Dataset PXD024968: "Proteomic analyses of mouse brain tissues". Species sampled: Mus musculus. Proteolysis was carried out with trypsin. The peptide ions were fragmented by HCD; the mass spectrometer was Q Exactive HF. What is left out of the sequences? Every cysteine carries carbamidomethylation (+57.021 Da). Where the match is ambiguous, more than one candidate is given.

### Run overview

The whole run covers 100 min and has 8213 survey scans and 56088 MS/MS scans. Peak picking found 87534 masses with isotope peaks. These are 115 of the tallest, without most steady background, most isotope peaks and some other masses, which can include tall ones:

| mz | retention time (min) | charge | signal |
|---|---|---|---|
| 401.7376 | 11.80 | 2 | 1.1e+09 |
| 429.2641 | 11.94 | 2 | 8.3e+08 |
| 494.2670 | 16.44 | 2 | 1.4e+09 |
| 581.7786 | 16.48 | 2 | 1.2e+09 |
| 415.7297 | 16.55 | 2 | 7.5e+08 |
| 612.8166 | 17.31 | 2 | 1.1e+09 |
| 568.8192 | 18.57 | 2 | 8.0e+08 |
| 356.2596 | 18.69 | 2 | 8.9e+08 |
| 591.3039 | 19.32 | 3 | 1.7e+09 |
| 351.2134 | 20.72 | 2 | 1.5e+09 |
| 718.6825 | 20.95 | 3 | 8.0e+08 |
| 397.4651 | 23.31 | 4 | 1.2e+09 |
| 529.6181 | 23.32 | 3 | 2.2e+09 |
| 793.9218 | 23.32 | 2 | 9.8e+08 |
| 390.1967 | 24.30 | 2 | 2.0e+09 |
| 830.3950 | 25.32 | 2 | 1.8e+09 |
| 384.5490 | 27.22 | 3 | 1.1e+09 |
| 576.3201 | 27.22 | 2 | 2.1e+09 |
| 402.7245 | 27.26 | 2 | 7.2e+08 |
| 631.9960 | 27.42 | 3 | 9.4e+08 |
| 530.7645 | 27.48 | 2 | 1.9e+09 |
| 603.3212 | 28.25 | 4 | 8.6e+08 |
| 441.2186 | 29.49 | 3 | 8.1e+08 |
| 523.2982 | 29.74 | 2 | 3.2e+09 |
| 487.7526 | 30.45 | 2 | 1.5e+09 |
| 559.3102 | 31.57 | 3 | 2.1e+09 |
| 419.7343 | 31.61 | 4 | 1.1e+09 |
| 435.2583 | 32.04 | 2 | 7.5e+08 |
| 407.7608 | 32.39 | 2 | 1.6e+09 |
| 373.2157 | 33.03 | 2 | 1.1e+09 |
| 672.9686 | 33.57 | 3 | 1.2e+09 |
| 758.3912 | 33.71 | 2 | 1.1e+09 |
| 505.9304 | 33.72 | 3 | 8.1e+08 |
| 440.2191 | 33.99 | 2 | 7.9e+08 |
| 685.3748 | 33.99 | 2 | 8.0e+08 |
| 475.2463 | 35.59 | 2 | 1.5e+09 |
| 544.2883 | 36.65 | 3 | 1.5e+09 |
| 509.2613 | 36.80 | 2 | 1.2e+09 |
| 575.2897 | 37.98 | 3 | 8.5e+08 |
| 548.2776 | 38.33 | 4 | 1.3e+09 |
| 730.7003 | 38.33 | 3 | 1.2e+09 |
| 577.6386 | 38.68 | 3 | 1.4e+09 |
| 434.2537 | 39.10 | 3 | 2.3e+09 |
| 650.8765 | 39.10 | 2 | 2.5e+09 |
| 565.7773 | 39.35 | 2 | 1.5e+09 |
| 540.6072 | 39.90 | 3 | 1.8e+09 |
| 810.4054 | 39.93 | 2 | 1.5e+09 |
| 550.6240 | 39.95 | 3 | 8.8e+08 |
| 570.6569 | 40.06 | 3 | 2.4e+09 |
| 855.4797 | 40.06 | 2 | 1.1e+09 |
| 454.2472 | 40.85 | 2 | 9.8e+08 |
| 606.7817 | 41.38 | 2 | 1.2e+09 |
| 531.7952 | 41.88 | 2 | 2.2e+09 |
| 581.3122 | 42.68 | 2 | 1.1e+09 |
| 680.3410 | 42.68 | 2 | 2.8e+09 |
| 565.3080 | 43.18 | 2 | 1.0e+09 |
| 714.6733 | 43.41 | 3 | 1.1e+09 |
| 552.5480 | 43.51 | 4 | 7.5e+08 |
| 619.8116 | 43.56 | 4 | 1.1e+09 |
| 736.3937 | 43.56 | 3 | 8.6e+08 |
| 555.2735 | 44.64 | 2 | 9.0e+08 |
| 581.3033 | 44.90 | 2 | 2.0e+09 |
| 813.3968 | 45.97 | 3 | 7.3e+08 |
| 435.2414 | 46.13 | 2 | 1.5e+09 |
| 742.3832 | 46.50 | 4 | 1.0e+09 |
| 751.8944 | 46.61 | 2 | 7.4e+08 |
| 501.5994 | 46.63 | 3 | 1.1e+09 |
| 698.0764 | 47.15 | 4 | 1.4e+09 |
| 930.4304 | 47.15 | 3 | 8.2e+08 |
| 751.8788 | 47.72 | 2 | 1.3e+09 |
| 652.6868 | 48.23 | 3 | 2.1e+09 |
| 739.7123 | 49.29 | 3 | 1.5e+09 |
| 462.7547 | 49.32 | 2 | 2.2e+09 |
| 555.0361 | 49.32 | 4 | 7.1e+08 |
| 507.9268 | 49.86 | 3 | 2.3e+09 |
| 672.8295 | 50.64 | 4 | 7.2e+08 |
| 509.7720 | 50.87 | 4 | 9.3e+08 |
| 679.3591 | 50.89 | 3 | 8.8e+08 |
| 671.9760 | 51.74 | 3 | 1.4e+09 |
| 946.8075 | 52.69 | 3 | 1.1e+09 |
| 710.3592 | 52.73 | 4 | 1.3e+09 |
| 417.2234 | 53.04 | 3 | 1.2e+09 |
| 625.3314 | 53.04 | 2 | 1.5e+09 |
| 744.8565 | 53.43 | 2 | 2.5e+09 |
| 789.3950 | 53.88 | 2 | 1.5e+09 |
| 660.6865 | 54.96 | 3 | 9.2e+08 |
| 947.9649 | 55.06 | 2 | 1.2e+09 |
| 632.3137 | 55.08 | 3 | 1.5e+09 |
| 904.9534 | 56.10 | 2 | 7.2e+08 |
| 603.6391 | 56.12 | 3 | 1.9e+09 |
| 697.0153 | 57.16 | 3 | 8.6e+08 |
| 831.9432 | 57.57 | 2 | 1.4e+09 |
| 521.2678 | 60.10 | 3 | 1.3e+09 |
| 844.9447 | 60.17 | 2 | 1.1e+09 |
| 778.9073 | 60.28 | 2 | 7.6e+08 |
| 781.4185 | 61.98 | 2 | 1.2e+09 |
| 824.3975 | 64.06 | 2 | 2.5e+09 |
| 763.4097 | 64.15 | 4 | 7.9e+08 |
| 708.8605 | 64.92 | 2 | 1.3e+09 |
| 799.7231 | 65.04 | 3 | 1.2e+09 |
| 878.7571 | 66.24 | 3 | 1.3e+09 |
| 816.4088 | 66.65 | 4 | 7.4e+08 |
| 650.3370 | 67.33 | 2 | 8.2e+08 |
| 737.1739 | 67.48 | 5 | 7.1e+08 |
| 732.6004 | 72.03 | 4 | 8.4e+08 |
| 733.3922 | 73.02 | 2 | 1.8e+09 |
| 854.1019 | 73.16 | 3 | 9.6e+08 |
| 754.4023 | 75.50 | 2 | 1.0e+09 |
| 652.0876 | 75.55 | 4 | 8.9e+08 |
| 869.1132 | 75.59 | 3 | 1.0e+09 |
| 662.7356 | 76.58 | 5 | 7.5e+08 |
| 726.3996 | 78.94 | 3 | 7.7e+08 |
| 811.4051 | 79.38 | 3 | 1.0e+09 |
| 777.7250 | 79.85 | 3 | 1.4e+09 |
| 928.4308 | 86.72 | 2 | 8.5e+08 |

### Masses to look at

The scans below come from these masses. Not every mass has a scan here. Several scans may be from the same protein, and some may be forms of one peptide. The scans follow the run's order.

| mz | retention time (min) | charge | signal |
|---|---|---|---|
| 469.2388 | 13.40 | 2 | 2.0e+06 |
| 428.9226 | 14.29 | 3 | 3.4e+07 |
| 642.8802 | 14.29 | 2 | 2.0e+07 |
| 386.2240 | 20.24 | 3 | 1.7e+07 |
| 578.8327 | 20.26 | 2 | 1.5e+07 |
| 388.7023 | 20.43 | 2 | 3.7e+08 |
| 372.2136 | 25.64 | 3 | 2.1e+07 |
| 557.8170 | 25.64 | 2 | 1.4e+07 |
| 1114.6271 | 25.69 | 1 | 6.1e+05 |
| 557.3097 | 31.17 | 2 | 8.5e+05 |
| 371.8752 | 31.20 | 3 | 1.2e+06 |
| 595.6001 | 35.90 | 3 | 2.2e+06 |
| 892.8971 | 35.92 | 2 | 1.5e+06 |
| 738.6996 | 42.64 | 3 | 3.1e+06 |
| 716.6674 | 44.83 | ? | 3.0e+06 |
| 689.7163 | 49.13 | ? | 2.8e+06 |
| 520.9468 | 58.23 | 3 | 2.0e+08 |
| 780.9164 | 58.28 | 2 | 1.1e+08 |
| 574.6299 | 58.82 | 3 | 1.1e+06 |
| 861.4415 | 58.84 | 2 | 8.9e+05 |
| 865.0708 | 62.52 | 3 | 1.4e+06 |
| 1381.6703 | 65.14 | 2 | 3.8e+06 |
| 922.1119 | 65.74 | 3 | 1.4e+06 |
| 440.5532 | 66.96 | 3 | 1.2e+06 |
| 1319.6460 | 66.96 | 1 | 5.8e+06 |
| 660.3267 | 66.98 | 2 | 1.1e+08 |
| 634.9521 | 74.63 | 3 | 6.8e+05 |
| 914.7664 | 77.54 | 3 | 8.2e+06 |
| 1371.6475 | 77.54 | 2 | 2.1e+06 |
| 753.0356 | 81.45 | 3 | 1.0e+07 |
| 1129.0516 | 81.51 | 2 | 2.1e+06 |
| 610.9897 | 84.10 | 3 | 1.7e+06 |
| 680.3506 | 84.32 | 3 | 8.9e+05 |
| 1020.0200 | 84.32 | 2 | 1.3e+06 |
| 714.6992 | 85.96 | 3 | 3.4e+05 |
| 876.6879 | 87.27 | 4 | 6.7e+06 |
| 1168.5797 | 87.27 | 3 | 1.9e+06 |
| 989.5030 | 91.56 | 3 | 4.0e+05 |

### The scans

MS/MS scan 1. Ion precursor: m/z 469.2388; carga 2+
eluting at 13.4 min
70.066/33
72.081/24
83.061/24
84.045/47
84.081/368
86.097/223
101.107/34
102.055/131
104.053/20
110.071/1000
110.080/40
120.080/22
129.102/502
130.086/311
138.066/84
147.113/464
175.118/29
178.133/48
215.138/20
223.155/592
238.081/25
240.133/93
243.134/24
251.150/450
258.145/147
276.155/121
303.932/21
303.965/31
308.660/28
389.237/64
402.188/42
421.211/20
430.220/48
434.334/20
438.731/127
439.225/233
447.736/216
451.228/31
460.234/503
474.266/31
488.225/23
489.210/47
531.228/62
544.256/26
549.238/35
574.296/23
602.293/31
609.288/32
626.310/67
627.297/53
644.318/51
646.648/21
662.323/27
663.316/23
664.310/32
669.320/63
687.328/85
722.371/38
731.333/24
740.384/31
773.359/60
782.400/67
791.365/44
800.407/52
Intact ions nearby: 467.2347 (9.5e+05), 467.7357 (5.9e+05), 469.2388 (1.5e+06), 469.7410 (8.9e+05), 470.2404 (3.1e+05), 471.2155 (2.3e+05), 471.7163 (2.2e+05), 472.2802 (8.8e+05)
Fragment matches: -
Top hit: no confident match

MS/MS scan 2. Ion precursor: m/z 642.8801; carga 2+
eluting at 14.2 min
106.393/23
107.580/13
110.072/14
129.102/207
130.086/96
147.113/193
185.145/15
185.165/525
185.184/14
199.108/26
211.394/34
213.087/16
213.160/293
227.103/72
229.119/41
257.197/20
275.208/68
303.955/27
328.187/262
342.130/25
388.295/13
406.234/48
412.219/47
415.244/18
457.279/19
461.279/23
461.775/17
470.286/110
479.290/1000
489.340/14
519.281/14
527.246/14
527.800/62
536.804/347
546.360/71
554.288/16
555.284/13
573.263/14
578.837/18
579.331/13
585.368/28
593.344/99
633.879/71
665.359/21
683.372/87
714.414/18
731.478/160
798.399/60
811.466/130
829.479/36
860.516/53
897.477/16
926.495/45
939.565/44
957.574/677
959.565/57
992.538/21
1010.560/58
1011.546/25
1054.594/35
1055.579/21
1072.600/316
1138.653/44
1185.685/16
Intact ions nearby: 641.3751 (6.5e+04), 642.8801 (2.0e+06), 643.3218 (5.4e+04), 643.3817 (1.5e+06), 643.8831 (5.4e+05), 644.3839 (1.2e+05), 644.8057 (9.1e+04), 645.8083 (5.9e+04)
Fragment matches:
y1 +K: 147.113
y2 +K: 275.208
y3 +I: 388.295
y4 +T: 489.340
y5 +G: 546.360
y7 +GK: 731.478
y8 +E: 860.516
y9 +P: 957.574
y9^2+: 479.290
y10 +D: 1072.600
y10^2+: 536.804
y11 +L: 1185.685
y11^2+: 593.344
b2 +VL: 213.160
b3 +D: 328.187
b5 +PE: 554.288
b10: 1010.560
b11 +K: 1138.653
y1-H2O: 129.102
y1-NH3: 130.086
y2-H2O: 257.197
y9-H2O: 939.565
y9-H2O^2+: 470.286
y10-H2O: 1054.594
y10-NH3: 1055.579
y10-H2O^2+: 527.800
b10-H2O: 992.538
a2: 185.165
p-H2O^2+: 633.879
internal PE-CO: 199.108
internal DP: 213.087
internal PE: 227.103
internal LD: 229.119
internal DPE: 342.130
internal PEGK: 412.219
Top hit: VLDPEGKGTIKK (very high)

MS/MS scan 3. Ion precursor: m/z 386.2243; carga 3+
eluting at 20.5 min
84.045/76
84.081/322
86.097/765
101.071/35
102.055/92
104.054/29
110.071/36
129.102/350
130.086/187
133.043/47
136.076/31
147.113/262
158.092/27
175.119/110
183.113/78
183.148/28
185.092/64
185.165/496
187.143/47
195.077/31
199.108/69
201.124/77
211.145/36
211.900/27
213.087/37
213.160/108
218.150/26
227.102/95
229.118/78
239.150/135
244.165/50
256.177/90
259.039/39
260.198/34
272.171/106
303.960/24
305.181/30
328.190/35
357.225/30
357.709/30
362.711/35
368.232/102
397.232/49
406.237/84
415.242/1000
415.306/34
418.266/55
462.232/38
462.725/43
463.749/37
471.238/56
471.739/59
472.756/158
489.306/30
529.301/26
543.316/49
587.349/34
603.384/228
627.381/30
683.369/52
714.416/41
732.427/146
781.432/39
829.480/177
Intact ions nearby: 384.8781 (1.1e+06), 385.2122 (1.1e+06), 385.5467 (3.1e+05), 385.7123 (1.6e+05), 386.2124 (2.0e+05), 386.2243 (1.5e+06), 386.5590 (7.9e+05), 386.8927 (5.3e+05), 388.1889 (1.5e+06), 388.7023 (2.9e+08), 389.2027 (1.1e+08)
Against scan 2, the neutral mass is about 128.09 Da lighter. The peaks in common include scan 2's b2, b3 and y1. Shifted by that mass: that scan's y3 to 260.198 (y2 here), y5 to 418.266 (y4 here), y7 to 603.384 (y6 here), y8 to 732.427 (y7 here), y9 to 829.480 (y8 here).
Fragment matches:
y1 +K: 147.113
y2 +I: 260.198
y4 +GT: 418.266
y6 +GK: 603.384
y7 +E: 732.427
y8 +P: 829.480
y8^2+: 415.242
y9^2+ +D: 472.756
y10^2+ +L: 529.301
b2 +VL: 213.160
b3 +D: 328.190
y1-H2O: 129.102
y1-NH3: 130.086
y4-NH3^2+: 201.124
y7-H2O: 714.416
y7-H2O^2+: 357.709
y8-H2O^2+: 406.237
y9-H2O^2+: 463.749
a2: 185.165
internal DP-CO: 185.092
internal PE-CO: 199.108
internal DP: 213.087
internal PE: 227.102
internal LD: 229.118
imm(E-H2O): 84.045
imm(K-NH3): 84.081
imm(L/I): 86.097
imm(E): 102.055
Top hit: VLDPEGKGTIK (very high)

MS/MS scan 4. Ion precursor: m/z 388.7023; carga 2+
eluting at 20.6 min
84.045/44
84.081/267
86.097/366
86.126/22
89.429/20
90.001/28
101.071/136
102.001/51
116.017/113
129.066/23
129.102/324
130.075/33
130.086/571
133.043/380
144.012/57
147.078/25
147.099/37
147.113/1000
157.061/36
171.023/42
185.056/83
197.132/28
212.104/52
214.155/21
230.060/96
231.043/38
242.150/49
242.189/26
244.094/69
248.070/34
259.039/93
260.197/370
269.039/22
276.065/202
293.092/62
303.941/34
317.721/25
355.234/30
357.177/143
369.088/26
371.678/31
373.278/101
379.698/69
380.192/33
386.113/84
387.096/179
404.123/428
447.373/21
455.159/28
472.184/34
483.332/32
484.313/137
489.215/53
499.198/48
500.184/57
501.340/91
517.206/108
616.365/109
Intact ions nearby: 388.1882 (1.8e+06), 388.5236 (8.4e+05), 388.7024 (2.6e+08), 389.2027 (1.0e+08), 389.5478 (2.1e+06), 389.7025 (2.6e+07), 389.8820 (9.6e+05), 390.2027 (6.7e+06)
Fragment matches: -
Top hit: no confident match

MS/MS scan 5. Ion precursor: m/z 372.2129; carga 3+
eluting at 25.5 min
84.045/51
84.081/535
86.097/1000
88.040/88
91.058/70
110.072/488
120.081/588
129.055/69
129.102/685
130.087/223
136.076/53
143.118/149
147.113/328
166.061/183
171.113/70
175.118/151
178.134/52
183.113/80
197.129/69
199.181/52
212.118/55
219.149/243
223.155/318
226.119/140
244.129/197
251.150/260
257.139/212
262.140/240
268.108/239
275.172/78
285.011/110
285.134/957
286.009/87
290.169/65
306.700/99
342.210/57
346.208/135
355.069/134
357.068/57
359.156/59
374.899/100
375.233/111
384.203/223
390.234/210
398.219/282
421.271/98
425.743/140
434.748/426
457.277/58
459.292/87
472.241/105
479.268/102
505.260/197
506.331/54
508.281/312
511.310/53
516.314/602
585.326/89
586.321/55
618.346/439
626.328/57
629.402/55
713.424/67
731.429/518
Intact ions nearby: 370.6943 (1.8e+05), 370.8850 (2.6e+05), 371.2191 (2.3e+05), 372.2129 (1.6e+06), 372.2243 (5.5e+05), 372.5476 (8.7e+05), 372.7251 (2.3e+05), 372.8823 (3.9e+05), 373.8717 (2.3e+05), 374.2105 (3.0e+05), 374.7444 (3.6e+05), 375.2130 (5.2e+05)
Fragment matches:
y1 +K: 147.113
y2 +D: 262.140
y3 +K: 390.234
y4 +D: 505.260
y5 +L: 618.346
y6 +I: 731.429
y7^2+ +H: 434.748
y7^3+: 290.169
y8^2+ +F: 508.281
b3 +VFH: 384.203
y1-H2O: 129.102
y1-NH3: 130.087
y2-H2O: 244.129
y6-H2O: 713.424
y7-H2O^2+: 425.743
a2: 219.149
internal HI-CO: 223.155
internal HI: 251.150
internal FH-CO: 257.139
internal FH: 285.134
internal DKD: 359.156
internal FHI: 398.219
internal LDKD: 472.241
imm(K-NH3): 84.081
imm(L/I): 86.097
imm(D): 88.040
imm(H): 110.072
imm(F): 120.081
Top hit: VFHILDKDK (very high)
Likely co-fragmented peptide: GGLGLAGAK (2+, m/z 372.22): y3 275.172, y4 346.208, y5 459.292, y6 516.314, y7 629.402

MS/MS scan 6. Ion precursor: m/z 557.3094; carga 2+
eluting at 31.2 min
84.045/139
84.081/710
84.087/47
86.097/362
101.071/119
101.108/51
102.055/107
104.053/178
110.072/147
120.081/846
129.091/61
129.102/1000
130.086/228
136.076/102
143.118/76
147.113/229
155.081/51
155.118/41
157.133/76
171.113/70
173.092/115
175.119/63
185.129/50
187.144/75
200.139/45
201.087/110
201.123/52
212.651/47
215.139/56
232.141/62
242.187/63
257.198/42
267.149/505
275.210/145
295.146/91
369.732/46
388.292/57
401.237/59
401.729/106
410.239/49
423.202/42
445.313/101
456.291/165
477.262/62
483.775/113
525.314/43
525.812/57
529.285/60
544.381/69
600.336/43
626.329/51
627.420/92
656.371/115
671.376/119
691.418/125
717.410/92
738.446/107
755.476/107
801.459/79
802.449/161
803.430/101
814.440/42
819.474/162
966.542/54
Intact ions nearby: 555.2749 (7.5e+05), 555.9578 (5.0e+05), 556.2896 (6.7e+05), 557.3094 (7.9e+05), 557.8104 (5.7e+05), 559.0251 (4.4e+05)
Fragment matches:
y1 +K: 147.113
y2 +K: 275.210
y3 +L: 388.292
y4 +G: 445.313
y5 +V: 544.381
y6 +M(+15.99): 691.418
y7 +Q: 819.474
y7^2+: 410.239
y8 +F: 966.542
y8^2+: 483.775
b2 +FF: 295.146
b3 +Q: 423.202
y1-H2O: 129.102
y1-NH3: 130.086
y2-H2O: 257.198
y6-CH4SO: 627.420
y7-CH4SO: 755.476
y7-NH3: 802.449
y7-NH3^2+: 401.729
a2: 267.149
p-CH4SO^2+: 525.314
internal GL-CO: 143.118
internal GL: 171.113
internal LK: 242.187
imm(Q-NH3): 84.045
imm(K-NH3): 84.081
imm(L/I): 86.097
imm(Q): 101.071
imm(K): 101.108
imm(M): 104.053
imm(F): 120.081
Top hit: FFQM(+15.99)VGLKK (very high)

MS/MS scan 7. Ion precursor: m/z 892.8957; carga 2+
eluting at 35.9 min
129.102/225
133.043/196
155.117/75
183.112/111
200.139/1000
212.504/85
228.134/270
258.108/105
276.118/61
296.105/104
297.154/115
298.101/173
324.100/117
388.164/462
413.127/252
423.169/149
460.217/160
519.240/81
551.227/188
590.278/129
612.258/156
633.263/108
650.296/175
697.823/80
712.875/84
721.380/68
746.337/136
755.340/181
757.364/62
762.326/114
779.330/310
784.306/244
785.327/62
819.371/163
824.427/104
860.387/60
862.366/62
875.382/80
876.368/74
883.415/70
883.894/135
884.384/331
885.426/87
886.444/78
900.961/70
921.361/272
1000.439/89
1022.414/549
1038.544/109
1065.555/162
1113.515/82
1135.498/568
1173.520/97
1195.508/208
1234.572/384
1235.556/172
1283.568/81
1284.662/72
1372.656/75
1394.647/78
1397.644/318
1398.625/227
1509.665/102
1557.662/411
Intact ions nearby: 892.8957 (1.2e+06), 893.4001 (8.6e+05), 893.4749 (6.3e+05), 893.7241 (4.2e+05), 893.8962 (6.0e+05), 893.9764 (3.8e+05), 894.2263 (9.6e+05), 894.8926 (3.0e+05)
Fragment matches:
y2 +QE: 276.118
y3 +D(+21.98): 413.127
y5 +AK: 612.258
y7 +GD: 784.306
y8 +H: 921.361
y9 +T: 1022.414
y10 +I: 1135.498
y11 +V: 1234.572
y13 +CY: 1557.662
y13^2+: 779.330
b2 +NI: 228.134
b3 +C: 388.164
b4 +Y: 551.227
b5 +V: 650.296
b10: 1173.520
b12 +AK: 1372.656
b13 +D(+21.98): 1509.665
b13^2+: 755.340
b14^2+ +Q: 819.371
y2-H2O: 258.108
b5-NH3: 633.263
b13-H2O^2+: 746.337
a2: 200.139
p-H2O^2+: 883.894
p-NH3^2+: 884.384
internal CY-CO: 296.105
internal CY: 324.100
internal CYV: 423.169
imm(C(cam)): 133.043
Top hit: NICYVITHGDAKDQE, carrying a sodium ion in place of a proton (+21.982 Da) at an undetermined site (high)

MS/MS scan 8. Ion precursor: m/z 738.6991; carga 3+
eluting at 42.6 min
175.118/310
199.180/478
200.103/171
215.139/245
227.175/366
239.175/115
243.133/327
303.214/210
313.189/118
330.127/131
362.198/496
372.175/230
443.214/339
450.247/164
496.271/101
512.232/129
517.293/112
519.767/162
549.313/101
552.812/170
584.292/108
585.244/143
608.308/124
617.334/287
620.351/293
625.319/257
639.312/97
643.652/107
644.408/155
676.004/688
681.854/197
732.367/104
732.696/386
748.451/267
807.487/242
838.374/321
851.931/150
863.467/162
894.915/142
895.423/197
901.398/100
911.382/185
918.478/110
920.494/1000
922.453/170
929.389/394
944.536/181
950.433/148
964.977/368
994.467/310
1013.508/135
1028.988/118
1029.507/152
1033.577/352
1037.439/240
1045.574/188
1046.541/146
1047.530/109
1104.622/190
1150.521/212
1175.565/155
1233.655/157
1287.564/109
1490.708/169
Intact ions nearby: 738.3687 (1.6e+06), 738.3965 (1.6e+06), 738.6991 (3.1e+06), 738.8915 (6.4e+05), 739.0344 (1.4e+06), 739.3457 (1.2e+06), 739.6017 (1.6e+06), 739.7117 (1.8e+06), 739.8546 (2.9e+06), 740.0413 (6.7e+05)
Fragment matches:
y3 +NTK: 362.198
y9: 1037.439
y10 +L: 1150.521
y15^2+: 838.374
y16^2+ +I: 894.915
y18^2+ +AQ: 994.467
b2 +IL: 227.175
y17-NH3^2+: 950.433
a2: 199.180
p-H2O^3+: 732.696
internal LAQ: 313.189
y16^2+ isotope: 895.423
Top hit: ILAQITGTEHLTESENDNTK (high)
Likely co-fragmented peptide: IEEALGDKAVFAGR (2+, m/z 738.40): y1 175.118, b2 243.133, b3 372.175, b4 443.214, y4 450.247, y5 549.313, y6 620.351, y7 748.451, y8 863.467, y9 920.494, y10 1033.577, y11 1104.622, y12 1233.655

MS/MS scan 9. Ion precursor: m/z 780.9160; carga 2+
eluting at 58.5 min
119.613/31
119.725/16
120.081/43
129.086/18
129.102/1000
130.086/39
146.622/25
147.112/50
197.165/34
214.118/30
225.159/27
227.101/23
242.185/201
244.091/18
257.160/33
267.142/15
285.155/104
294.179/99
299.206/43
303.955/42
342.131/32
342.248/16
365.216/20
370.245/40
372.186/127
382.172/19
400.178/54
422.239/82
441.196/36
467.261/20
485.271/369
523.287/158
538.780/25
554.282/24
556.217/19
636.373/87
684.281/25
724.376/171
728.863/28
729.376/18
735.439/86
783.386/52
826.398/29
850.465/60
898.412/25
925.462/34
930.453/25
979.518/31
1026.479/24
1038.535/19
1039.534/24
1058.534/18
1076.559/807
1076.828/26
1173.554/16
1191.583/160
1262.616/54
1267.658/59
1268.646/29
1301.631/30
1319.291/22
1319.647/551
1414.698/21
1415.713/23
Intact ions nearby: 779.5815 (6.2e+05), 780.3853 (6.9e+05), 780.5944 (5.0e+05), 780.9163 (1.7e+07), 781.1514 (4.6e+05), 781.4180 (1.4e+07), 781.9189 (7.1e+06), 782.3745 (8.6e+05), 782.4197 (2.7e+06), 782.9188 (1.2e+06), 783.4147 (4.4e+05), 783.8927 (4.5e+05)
Fragment matches:
y1 +K: 147.112
y2 +F: 294.179
y3 +A: 365.216
y4 +G: 422.239
y5 +T: 523.287
y6 +I: 636.373
y7 +V: 735.439
y8 +D: 850.465
y9 +E: 979.518
y10 +P: 1076.559
y10^2+: 538.780
y11 +D: 1191.583
y12 +A: 1262.616
y13 +G: 1319.647
y14^2+ +K: 724.376
b2 +LK: 242.185
b3 +G: 299.206
b4 +A: 370.245
b5 +D: 485.271
b8 +PED: 826.398
b9 +V: 925.462
b10 +I: 1038.535
b13 +TGA: 1267.658
b14 +F: 1414.698
y1-H2O: 129.102
y1-NH3: 130.086
y10-H2O: 1058.534
y13-H2O: 1301.631
b2-NH3: 225.159
b5-H2O: 467.261
a4: 342.248
internal PE: 227.101
internal GAD: 244.091
internal KGA: 257.160
internal DPE: 342.131
internal KGAD: 372.186
internal PEDV: 441.196
internal PEDVI: 554.282
imm(F): 120.081
b10 isotope: 1039.534
b14 isotope: 1415.713
Top hit: LKGADPEDVITGAFK (very high)

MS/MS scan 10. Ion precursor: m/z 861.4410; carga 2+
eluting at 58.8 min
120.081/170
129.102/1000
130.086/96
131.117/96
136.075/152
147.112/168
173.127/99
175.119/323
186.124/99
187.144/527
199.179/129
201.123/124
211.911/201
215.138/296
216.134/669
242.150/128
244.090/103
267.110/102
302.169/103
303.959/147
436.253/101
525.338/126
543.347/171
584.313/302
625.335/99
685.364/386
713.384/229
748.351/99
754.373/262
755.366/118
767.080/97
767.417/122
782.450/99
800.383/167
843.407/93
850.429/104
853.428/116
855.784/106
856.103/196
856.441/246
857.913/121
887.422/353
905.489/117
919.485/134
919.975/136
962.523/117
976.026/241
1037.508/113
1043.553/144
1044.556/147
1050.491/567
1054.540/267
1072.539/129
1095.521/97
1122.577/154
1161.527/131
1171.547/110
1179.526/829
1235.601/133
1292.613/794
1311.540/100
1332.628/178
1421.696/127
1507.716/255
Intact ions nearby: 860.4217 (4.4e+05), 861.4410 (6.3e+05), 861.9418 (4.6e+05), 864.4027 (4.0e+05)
Fragment matches:
y5: 685.364
y6 +D: 800.383
y7 +S: 887.422
y8 +Y: 1050.491
y9 +E: 1179.526
y10 +L: 1292.613
y12^2+ +SK: 754.373
b2 +TI: 215.138
b3 +S: 302.169
b5 +KL: 543.347
b9: 1037.508
y9-H2O: 1161.527
b5-H2O: 525.338
a2: 187.144
internal IS-CO: 173.127
internal IS: 201.123
internal SK: 216.134
imm(F): 120.081
imm(Y): 136.075
Top hit: TISKLEYSDFSIRY (very high)

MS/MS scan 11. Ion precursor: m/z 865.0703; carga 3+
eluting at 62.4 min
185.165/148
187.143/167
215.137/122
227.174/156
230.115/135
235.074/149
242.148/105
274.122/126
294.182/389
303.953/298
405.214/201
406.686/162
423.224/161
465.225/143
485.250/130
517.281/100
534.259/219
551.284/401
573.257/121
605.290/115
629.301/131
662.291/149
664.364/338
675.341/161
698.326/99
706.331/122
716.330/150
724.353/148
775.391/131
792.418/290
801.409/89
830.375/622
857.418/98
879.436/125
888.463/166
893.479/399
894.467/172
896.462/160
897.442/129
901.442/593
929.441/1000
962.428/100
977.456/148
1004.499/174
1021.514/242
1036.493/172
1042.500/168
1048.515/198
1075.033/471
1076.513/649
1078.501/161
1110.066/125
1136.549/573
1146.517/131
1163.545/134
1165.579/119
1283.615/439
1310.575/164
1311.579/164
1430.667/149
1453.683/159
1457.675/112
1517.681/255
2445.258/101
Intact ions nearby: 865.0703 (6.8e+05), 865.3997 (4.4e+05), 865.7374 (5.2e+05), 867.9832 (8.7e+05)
Fragment matches:
y2 +FK: 294.182
y3 +E: 423.224
y4 +Q: 551.284
y5 +I: 664.364
y6 +Q: 792.418
y7 +T: 893.479
y8 +Q: 1021.514
y9 +D: 1136.549
y10 +F: 1283.615
y11 +M(+15.99): 1430.667
y12 +S: 1517.681
b5: 485.250
b7 +GS: 629.301
b8 +S: 716.330
b9 +N: 830.375
b10 +V: 929.441
b10^2+: 465.225
b11 +F: 1076.513
b12 +S: 1163.545
b13 +M(+15.99): 1310.575
y3-H2O: 405.214
y4-NH3: 534.259
y6-NH3: 775.391
y8-NH3: 1004.499
b8-H2O: 698.326
b9-H2O^2+: 406.686
b12-NH3: 1146.517
a11: 1048.515
internal QT: 230.115
internal SM(+15.99): 235.074
internal QI: 242.148
b13 isotope: 1311.579
Top hit: RAGAEGSSNVFSM(+15.99)FDQTQIQEFK (very high)

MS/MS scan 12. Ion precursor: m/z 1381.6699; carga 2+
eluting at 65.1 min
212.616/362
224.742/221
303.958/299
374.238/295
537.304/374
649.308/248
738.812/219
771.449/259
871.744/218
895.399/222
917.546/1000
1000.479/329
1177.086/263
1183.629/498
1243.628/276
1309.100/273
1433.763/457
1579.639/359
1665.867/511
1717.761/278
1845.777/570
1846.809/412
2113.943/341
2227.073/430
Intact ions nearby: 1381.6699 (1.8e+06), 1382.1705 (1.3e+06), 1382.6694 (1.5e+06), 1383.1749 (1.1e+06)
Fragment matches: -
Top hit: no reliable match

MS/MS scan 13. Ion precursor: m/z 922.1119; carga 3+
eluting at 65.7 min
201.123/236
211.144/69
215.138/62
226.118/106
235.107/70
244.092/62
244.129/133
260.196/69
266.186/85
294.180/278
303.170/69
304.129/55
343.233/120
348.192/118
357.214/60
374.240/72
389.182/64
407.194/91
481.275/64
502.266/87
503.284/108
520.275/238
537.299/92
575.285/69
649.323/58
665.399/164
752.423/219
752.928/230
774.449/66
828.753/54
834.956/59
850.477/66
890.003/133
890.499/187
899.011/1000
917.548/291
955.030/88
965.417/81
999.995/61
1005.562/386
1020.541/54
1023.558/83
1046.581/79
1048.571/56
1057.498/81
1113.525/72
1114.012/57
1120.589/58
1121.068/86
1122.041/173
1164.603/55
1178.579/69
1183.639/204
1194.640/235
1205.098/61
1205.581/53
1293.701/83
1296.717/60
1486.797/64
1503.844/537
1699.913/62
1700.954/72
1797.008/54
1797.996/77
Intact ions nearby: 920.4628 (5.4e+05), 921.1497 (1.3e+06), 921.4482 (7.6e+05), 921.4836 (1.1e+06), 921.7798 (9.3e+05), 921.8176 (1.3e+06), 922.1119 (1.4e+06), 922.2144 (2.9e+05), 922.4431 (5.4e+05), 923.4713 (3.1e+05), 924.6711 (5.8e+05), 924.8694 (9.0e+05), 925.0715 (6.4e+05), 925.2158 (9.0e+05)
Fragment matches:
y2 +LK: 260.196
y3 +N: 374.240
y4 +Y: 537.299
b3 +YDK: 407.194
b4 +I: 520.275
b5 +E: 649.323
y3-NH3: 357.214
y19-H2O^2+: 1114.012
b3-H2O: 389.182
b4-H2O: 502.266
Top hit: YDKIEDMAM(+15.99)MTHLHEPGVLYNLK (very low) / YDKIEDM(+15.99)AMMTHLHEPGVLYNLK (very low) / YDKIEDMAMM(+15.99)THLHEPGVLYNLK (very low)

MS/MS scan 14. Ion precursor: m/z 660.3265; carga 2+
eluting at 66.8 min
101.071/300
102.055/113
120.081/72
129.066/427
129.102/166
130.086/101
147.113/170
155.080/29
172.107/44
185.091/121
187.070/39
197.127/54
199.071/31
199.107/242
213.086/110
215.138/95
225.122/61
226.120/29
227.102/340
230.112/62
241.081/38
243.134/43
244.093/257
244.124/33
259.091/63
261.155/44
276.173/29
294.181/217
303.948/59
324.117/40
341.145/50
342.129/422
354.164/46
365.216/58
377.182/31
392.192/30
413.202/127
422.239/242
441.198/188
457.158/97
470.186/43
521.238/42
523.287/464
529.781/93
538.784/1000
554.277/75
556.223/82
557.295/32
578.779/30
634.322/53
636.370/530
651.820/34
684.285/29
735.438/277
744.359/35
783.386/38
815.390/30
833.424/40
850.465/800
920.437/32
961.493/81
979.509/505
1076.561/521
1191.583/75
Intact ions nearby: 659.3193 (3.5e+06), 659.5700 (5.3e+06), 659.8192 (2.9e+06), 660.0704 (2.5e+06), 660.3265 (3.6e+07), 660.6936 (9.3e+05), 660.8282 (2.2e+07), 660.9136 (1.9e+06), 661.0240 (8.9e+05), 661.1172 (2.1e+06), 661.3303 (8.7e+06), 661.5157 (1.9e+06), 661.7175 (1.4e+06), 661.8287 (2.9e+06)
Compared with scan 9, this peptide measures about 241.18 Da lighter. The peaks in common include that scan's y5, y6, y7, y8, y9, y10, y10^2+ and y11. Moved by the same mass: scan 9's b4 to 129.066 (b2 here), b5 to 244.093 (b3 here), b9 to 684.285 (b7 here).
Fragment matches:
y1 +K: 147.113
y2 +F: 294.181
y3 +A: 365.216
y4 +G: 422.239
y5 +T: 523.287
y6 +I: 636.370
y7 +V: 735.438
y8 +D: 850.465
y9 +E: 979.509
y10 +P: 1076.561
y10^2+: 538.784
y11 +D: 1191.583
b2 +GA: 129.066
b3 +D: 244.093
b4 +P: 341.145
b5 +E: 470.186
b7 +DV: 684.285
y1-H2O: 129.102
y1-NH3: 130.086
y9-H2O: 961.493
y10-H2O^2+: 529.781
a2: 101.071
internal DP-CO: 185.091
internal AD: 187.070
internal IT-H2O: 197.127
internal PE-CO: 199.107
internal DP: 213.086
internal IT: 215.138
internal PE: 227.102
internal TGA: 230.112
internal DPE-H2O: 324.117
internal DPE: 342.129
internal TGAF: 377.182
internal PEDV: 441.198
internal DPED: 457.158
internal PEDVI: 554.277
imm(E): 102.055
imm(F): 120.081
Top hit: GADPEDVITGAFK (very high)

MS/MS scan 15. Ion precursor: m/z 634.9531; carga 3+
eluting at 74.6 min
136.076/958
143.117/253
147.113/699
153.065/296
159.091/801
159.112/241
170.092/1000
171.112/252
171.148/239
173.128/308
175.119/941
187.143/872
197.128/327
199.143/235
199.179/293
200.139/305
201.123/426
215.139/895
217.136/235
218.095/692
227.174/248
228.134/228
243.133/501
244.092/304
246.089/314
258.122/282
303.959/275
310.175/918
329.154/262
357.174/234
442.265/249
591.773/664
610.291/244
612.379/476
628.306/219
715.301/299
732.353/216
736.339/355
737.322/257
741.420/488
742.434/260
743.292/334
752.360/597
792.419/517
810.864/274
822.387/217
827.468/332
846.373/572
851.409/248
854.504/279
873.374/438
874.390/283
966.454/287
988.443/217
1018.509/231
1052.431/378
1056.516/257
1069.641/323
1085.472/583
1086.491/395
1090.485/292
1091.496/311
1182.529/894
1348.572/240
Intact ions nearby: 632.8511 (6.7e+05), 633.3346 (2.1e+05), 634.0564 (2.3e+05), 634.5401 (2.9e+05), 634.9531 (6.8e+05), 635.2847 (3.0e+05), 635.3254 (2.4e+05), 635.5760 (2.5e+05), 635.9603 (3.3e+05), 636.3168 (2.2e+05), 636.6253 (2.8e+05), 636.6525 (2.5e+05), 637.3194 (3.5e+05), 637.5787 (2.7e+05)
Fragment matches:
y1 +K: 147.113
y2 +Y: 310.175
y7: 752.360
y8 +V: 851.409
y9 +D(+21.98): 988.443
y10 +P: 1085.472
y11 +P: 1182.529
y11^2+: 591.773
y14^2+ +AAF: 736.339
b2 +NM: 246.089
b9: 1052.431
a2: 218.095
imm(Y): 136.076
imm(W): 159.091
Top hit: NMWAAFPPDVGGNVDYK with a sodium ion in place of a proton (+21.982 Da) (unlocalised) (high)

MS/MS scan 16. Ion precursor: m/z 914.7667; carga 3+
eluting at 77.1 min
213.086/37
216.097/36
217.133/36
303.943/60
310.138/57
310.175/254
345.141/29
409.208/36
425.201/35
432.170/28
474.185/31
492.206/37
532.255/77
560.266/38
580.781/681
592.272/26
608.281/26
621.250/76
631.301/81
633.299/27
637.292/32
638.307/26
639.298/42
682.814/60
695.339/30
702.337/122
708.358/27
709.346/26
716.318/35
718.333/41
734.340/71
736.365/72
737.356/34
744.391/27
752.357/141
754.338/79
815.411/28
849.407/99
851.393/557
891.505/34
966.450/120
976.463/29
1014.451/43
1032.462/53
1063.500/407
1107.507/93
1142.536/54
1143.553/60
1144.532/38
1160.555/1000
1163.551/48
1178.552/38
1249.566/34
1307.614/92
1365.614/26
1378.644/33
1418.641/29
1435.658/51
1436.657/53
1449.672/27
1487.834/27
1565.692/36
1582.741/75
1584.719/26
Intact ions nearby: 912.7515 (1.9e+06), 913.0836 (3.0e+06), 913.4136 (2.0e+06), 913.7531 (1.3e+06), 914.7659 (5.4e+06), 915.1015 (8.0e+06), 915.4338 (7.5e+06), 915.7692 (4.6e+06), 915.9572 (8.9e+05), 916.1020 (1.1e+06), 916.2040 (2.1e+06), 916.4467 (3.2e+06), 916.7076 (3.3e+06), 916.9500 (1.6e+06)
Fragment matches:
y2 +YK: 310.175
y3 +D: 425.201
y5 +NV: 638.307
y6 +G: 695.339
y7 +G: 752.357
y9 +DV: 966.450
y10 +P: 1063.500
y10^2+: 532.255
y11 +P: 1160.555
y11^2+: 580.781
y12 +F: 1307.614
y13 +A: 1378.644
y14 +A: 1449.672
b4: 492.206
b5 +E: 621.250
b6 +I: 734.340
b8 +KN: 976.463
b9 +M: 1107.507
b11^2+ +WA: 682.814
b12 +A: 1435.658
b12^2+: 718.333
b13 +F: 1582.741
y11-H2O: 1142.536
b6-H2O: 716.318
b12-NH3: 1418.641
b13-NH3: 1565.692
internal PD: 213.086
internal SQ: 216.097
internal PPD: 310.138
internal SQE: 345.141
internal PPDV: 409.208
internal NMW: 432.170
internal KNMW: 560.266
b12 isotope: 1436.657
Top hit: FSQEEIKNMWAAFPPDVGGNVDYK (very high)

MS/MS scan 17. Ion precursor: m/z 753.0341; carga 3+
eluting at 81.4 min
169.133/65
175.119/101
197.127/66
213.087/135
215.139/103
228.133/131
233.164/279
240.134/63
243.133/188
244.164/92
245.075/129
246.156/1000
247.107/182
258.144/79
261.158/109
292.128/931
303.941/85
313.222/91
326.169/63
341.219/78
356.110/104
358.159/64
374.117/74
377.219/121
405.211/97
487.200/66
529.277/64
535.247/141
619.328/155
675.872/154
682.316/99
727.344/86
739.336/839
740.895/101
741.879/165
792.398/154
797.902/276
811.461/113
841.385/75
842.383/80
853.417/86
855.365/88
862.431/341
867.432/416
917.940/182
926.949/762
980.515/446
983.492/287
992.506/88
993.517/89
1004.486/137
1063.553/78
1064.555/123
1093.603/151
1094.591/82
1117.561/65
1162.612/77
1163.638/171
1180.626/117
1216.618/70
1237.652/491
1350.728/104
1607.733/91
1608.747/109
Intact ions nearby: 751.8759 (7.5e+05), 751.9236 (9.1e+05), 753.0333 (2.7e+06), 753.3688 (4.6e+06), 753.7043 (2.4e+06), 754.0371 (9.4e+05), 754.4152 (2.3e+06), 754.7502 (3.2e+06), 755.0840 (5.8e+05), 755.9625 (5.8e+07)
Fragment matches:
y1 +R: 175.119
y2 +A: 246.156
y5 +SSD: 535.247
y6 +F: 682.316
y7 +G: 739.336
y8 +K: 867.432
y9 +L: 980.515
y10 +I: 1093.603
y11 +S: 1180.626
y12 +G: 1237.652
y12^2+: 619.328
y13 +L: 1350.728
y13^2+: 675.872
y15^2+ +DE: 797.902
y16^2+ +E: 862.431
y17^2+ +E: 926.949
y18^2+ +I: 983.492
b3 +SGF: 292.128
b4 +I: 405.211
y11-H2O: 1162.612
y17-H2O^2+: 917.940
b16-NH3^2+: 853.417
a4: 377.219
internal IE-CO: 215.139
internal FI-CO: 233.164
internal LGS-H2O: 240.134
internal IE: 243.133
internal ED: 245.075
internal LGS: 258.144
internal FI: 261.158
internal EED-H2O: 356.110
internal DEL: 358.159
internal EED: 374.117
internal IEED: 487.200
Top hit: SGFIEEDELGSILKGFSSDAR (very high)

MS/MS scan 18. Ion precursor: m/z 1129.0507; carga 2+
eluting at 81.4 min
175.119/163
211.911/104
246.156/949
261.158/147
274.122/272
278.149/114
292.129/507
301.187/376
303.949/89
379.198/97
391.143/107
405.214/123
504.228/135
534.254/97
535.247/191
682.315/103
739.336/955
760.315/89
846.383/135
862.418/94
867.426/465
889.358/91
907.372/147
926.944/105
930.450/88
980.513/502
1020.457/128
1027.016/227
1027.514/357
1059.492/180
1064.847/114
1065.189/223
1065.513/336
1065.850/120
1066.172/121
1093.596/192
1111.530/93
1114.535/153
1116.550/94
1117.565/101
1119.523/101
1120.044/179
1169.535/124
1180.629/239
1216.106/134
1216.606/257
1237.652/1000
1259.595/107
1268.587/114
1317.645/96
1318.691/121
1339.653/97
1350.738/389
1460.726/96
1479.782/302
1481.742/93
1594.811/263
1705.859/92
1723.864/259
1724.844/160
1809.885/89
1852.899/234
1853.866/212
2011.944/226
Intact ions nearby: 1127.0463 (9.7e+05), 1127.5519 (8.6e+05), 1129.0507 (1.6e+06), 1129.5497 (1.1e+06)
The same neutral mass as scan 17, in a different charge state and at about the same time. The peaks in common include that scan's y8, y9, y10, y11, y12, y13, y16^2+ and y17^2+.
Fragment matches:
y1 +R: 175.119
y2 +A: 246.156
y5 +SSD: 535.247
y6 +F: 682.315
y7 +G: 739.336
y8 +K: 867.426
y9 +L: 980.513
y10 +I: 1093.596
y11 +S: 1180.629
y12 +G: 1237.652
y13 +L: 1350.738
y14 +E: 1479.782
y15 +D: 1594.811
y16 +E: 1723.864
y16^2+: 862.418
y17 +E: 1852.899
y17^2+: 926.944
b3 +SGF: 292.129
b4 +I: 405.214
b5 +E: 534.254
b8 +EDE: 907.372
b9 +L: 1020.457
b17: 1809.885
b19 +SD: 2011.944
b3-H2O: 274.122
b7-H2O: 760.315
b8-H2O: 889.358
p-H2O^2+: 1120.044
internal FI: 261.158
Top hit: SGFIEEDELGSILKGFSSDAR (very high)

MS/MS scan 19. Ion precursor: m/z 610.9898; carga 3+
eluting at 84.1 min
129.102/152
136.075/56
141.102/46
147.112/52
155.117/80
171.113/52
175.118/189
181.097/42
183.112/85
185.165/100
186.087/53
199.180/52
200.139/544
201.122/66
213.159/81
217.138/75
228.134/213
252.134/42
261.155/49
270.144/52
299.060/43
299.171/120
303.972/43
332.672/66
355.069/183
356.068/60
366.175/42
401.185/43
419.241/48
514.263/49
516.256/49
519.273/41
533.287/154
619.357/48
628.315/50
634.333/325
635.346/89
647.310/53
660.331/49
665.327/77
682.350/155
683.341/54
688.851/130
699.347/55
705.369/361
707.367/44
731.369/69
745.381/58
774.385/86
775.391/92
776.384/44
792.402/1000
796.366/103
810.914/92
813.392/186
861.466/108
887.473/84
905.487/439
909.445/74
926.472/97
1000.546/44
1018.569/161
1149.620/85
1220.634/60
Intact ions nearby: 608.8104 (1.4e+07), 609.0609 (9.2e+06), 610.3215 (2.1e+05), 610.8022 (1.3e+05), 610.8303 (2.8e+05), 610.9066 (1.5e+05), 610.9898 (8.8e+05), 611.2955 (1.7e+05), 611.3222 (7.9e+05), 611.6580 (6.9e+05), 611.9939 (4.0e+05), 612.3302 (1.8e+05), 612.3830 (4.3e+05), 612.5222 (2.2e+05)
Fragment matches:
y1 +R: 175.118
y3 +ML: 419.241
y4 +N: 533.287
y5 +T: 634.333
y6 +A: 705.369
y7 +S: 792.402
y8 +L: 905.487
y9 +L: 1018.569
y10 +M: 1149.620
b2 +NI: 228.134
b3 +A: 299.171
b7: 682.350
b8 +M: 813.392
b9 +L: 926.472
y4-NH3: 516.256
y7-H2O: 774.385
y8-H2O: 887.473
b7-NH3: 665.327
b8-NH3: 796.366
b9-NH3: 909.445
a2: 200.139
internal LS-H2O: 183.112
internal AN: 186.087
internal LS: 201.122
internal PTA-H2O: 252.134
internal PTA: 270.144
internal PTAM: 401.185
Top hit: NIANPTAMLLSATNMLR (very high)

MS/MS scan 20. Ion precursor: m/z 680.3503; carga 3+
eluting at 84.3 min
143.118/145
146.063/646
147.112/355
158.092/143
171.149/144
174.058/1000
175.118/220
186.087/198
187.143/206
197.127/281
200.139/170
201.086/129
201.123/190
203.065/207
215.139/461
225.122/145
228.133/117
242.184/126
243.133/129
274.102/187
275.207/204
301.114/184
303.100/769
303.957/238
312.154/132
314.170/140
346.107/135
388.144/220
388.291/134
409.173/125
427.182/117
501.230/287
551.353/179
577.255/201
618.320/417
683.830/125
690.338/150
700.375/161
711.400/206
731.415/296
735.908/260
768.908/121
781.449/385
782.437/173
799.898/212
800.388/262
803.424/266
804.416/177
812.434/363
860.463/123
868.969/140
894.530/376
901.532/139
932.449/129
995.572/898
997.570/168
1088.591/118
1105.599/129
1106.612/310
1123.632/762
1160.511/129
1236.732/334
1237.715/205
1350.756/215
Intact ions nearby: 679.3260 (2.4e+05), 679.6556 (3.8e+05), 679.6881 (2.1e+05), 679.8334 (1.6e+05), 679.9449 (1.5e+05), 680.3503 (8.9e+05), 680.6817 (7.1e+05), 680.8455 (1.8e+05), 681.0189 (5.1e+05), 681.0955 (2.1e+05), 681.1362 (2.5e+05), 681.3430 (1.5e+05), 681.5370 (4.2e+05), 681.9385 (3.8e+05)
Fragment matches:
y1 +K: 147.112
y2 +K: 275.207
y3 +L: 388.291
y4 +Y: 551.353
y6 +TE: 781.449
y7 +L: 894.530
y8 +T: 995.572
y9 +Q: 1123.632
y11 +NL: 1350.756
y12^2+ +A: 711.400
y13^2+ +D: 768.908
y14^2+ +S: 812.434
y15^2+ +L: 868.969
b1 +(+42.01)-M: 174.058
b2 +E: 303.100
y9-NH3: 1106.612
y14-H2O^2+: 803.424
y15-NH3^2+: 860.463
a1: 146.063
internal AN-CO: 158.092
internal AN: 186.087
internal TL-CO: 187.143
internal TL-H2O: 197.127
internal NL-CO: 200.139
internal LS: 201.123
internal SD: 203.065
internal TL: 215.139
internal EL-H2O: 225.122
internal NL: 228.133
internal LK: 242.184
internal EL: 243.133
internal SDA: 274.102
internal DAN: 301.114
internal SDAN: 388.144
Top hit: (+42.01)-MELSDANLQTLTEYLKK (very high)

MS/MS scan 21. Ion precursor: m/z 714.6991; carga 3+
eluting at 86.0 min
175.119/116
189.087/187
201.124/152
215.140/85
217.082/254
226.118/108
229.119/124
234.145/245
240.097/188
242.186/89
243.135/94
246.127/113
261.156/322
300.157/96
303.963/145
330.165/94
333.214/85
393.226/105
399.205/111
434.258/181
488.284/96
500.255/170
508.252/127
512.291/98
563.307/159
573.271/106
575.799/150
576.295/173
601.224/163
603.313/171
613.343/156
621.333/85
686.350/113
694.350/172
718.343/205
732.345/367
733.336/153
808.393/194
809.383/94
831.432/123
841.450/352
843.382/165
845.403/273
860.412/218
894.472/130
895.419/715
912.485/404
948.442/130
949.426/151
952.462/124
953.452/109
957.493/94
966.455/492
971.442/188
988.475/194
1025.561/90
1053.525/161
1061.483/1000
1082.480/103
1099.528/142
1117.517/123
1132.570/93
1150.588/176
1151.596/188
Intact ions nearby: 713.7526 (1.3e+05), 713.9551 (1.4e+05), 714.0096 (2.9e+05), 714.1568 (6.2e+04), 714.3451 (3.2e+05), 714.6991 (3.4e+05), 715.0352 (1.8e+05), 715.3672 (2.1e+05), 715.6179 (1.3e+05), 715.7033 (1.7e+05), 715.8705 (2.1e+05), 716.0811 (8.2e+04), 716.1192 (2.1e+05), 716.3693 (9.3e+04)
Fragment matches:
y2 +NK: 261.156
y4 +NI: 488.284
y5 +D: 603.313
y6 +E: 732.345
y7 +Q: 860.412
y8 +Q: 988.475
y9 +E: 1117.517
b5: 500.255
b6 +I: 613.343
b8 +LD: 841.450
b9 +A: 912.485
b10 +L: 1025.561
y7-NH3: 843.382
y8-NH3: 971.442
b9-H2O: 894.472
internal LDA: 300.157
internal PMGI: 399.205
internal PMGII: 512.291
Top hit: TPMGIILDALEQQEDNINK (very high)
Likely co-fragmented peptide: SELKMEIDDLASNMETVSK (3+, m/z 714.01): b2 217.082, y2 234.145, b3 330.165, y3 333.214, y4 434.258, y5 563.307, y6 694.350, b6 718.343, y7 808.393, b7 831.432, y8 895.419, y9 966.455, b9 1061.483

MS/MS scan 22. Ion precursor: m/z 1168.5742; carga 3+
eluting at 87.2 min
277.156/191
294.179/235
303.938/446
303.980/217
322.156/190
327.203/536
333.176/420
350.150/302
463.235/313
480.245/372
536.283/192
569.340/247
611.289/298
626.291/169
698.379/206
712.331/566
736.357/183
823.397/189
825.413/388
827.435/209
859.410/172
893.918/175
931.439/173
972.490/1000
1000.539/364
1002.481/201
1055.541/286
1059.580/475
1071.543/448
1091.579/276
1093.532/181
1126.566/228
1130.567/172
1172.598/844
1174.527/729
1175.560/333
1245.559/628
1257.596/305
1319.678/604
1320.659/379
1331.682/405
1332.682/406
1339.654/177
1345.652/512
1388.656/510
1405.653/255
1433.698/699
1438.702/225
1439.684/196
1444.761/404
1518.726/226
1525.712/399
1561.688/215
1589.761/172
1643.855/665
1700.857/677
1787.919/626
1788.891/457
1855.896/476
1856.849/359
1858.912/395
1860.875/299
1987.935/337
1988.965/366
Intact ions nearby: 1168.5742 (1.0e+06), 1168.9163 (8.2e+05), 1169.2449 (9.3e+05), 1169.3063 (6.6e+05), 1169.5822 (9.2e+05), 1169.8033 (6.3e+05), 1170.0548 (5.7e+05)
Fragment matches:
y3 +GEK: 333.176
y4 +F: 480.245
y5 +M: 611.289
y6 +T: 712.331
y7 +L: 825.413
y8 +F: 972.490
y9 +V: 1071.543
y9^2+: 536.283
y10 +T: 1172.598
y11 +F: 1319.678
y12 +N: 1433.698
y14 +PI: 1643.855
y15 +G: 1700.857
y16 +S: 1787.919
y17 +A: 1858.912
b3 +LNV: 327.203
b5 +KN: 569.340
b6 +E: 698.379
b7 +E: 827.435
b9 +LD: 1055.541
b10 +A: 1126.566
b11 +M: 1257.596
b12 +M: 1388.656
b14^2+ +KE: 823.397
b17 +ASG: 1860.875
b16-NH3^2+: 893.918
b26-NH3^2+: 1438.702
Top hit: LNVKNEELDAMMKEASGPINFTVFLTMFGEK (very high)

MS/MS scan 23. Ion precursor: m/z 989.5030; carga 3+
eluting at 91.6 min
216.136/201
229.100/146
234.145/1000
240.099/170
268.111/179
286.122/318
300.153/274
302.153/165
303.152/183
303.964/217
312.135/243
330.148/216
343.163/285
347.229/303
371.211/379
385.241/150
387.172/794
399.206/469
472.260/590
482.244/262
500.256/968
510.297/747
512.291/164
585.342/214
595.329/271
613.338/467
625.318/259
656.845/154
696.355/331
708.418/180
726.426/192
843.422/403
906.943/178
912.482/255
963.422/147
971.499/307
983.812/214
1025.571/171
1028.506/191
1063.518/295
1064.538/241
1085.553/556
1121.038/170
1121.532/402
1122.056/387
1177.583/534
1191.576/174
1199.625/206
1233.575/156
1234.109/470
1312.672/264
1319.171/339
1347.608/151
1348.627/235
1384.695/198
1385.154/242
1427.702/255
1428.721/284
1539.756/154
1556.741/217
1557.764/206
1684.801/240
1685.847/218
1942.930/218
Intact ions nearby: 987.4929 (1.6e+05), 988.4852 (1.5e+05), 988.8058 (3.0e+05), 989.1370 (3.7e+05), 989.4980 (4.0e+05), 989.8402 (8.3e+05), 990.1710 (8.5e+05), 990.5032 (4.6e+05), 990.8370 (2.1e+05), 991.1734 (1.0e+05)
Relative to scan 21, this peptide measures about 824.41 Da heavier. Recurring here: that scan's b5, b6, b9 and b10. Moved by the same mass: that scan's y2 to 1085.553 (y9 here), y4 to 1312.672 (y11 here), y5 to 1427.702 (y12 here), y6 to 1556.741 (y13 here), y7 to 1684.801 (y14 here).
Fragment matches:
y2 +SK: 234.145
y3 +I: 347.229
y4 +Y: 510.297
y5 +D: 625.318
y6 +A: 696.355
y7 +F: 843.422
y9 +NK: 1085.553
y11 +NI: 1312.672
y11^2+: 656.845
y12 +D: 1427.702
y13 +E: 1556.741
y14 +Q: 1684.801
y15^2+ +Q: 906.943
y18^2+ +ALE: 1063.518
y19^2+ +D: 1121.038
y20^2+ +L: 1177.583
y21^2+ +I: 1234.109
y23^2+ +GI: 1319.171
y24^2+ +M: 1384.695
b3 +TPM: 330.148
b4 +G: 387.172
b5 +I: 500.256
b6 +I: 613.338
b7 +L: 726.426
b9 +DA: 912.482
b10 +L: 1025.571
b14: 1539.756
y2-H2O: 216.136
b3-H2O: 312.135
b5-H2O: 482.244
b6-H2O: 595.329
b7-H2O: 708.418
a3: 302.153
a5: 472.260
a6: 585.342
p-NH3^3+: 983.812
internal PM: 229.100
internal PMG: 286.122
internal LDA: 300.153
internal DNI: 343.163
internal PMGI: 399.206
internal PMGII: 512.291
y19^2+ isotope: 1121.532
Top hit: TPMGIILDALEQQEDNINKFADYISK (high)

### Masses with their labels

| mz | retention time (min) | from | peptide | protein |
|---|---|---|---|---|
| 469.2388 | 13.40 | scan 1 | unlabelled | - |
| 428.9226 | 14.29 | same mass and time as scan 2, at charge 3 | VLDPEGKGTIKK | Myl11 |
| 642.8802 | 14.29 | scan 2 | VLDPEGKGTIKK | Myl11 |
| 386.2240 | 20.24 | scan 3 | VLDPEGKGTIK | Myl11 |
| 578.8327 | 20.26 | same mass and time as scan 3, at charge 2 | VLDPEGKGTIK | Myl11 |
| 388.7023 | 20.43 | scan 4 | unlabelled | - |
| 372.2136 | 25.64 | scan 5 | VFHILDKDK | Pvalb |
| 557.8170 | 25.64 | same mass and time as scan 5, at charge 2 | VFHILDKDK | Pvalb |
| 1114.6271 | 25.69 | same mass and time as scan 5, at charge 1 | VFHILDKDK | Pvalb |
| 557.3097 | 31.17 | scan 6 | FFQM(+15.99)VGLKK | Pvalb |
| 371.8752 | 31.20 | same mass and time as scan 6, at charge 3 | FFQM(+15.99)VGLKK | Pvalb |
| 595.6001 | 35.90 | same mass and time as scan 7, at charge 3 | NICYVITHGDAKDQE + a sodium ion in place of a proton (+21.982 Da) (site open) | Myl11 |
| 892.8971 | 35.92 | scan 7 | NICYVITHGDAKDQE plus a sodium ion in place of a proton (+21.982 Da), site not determined | Myl11 |
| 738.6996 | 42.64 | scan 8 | ILAQITGTEHLTESENDNTK | Pdlim5 |
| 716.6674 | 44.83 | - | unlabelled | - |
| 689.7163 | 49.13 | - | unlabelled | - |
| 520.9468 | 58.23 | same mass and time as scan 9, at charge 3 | LKGADPEDVITGAFK | Myl11 |
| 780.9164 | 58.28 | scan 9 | LKGADPEDVITGAFK | Myl11 |
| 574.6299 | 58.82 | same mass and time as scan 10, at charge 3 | TISKLEYSDFSIRY | Acyp2 |
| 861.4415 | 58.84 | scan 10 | TISKLEYSDFSIRY | Acyp2 |
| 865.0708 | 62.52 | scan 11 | RAGAEGSSNVFSM(+15.99)FDQTQIQEFK | Myl11 |
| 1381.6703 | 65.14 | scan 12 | unlabelled | - |
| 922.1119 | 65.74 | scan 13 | YDKIEDMAM(+15.99)MTHLHEPGVLYNLK (site uncertain) | Myh8 |
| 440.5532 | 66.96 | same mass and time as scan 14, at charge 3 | GADPEDVITGAFK | Myl11 |
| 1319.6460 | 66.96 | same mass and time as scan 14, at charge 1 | GADPEDVITGAFK | Myl11 |
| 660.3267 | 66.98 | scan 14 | GADPEDVITGAFK | Myl11 |
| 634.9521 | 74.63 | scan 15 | NMWAAFPPDVGGNVDYK with a sodium ion in place of a proton (+21.982 Da); the site is not settled | Myl11 |
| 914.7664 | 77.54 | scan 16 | FSQEEIKNMWAAFPPDVGGNVDYK | Myl11 |
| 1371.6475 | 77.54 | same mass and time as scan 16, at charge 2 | FSQEEIKNMWAAFPPDVGGNVDYK | Myl11 |
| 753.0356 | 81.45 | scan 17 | SGFIEEDELGSILKGFSSDAR | Pvalb |
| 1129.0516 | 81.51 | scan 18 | SGFIEEDELGSILKGFSSDAR | Pvalb |
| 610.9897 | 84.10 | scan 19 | NIANPTAMLLSATNMLR | Idh3b |
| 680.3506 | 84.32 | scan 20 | (+42.01)-MELSDANLQTLTEYLKK | Cse1l |
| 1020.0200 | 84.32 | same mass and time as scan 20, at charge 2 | (+42.01)-MELSDANLQTLTEYLKK | Cse1l |
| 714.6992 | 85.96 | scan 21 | TPMGIILDALEQQEDNINK | Arl6ip5 |
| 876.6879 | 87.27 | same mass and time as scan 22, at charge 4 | LNVKNEELDAMMKEASGPINFTVFLTMFGEK | Myl11 |
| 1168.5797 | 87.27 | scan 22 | LNVKNEELDAMMKEASGPINFTVFLTMFGEK | Myl11 |
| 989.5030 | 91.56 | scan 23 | TPMGIILDALEQQEDNINKFADYISK | Arl6ip5 |

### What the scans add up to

- Scans 2, 3, 7, 9, 11, 14, 15, 16 and 22: 9 peptides of Myosin regulatory light chain 11 (Myl11, P97457). These scans cover residues 9-31, 60-117 and 131-169 of its 169 residues.
- Scans 5, 6, 17 and 18: 3 peptides of Parvalbumin alpha (Pvalb, P32848). These scans cover residues 30-38 and 47-76 of its 110 residues.
- Scans 21 and 23: 2 peptides of PRA1 family protein 3 (Arl6ip5, Q8R5J9). These scans cover residues 160-185 of its 188 residues.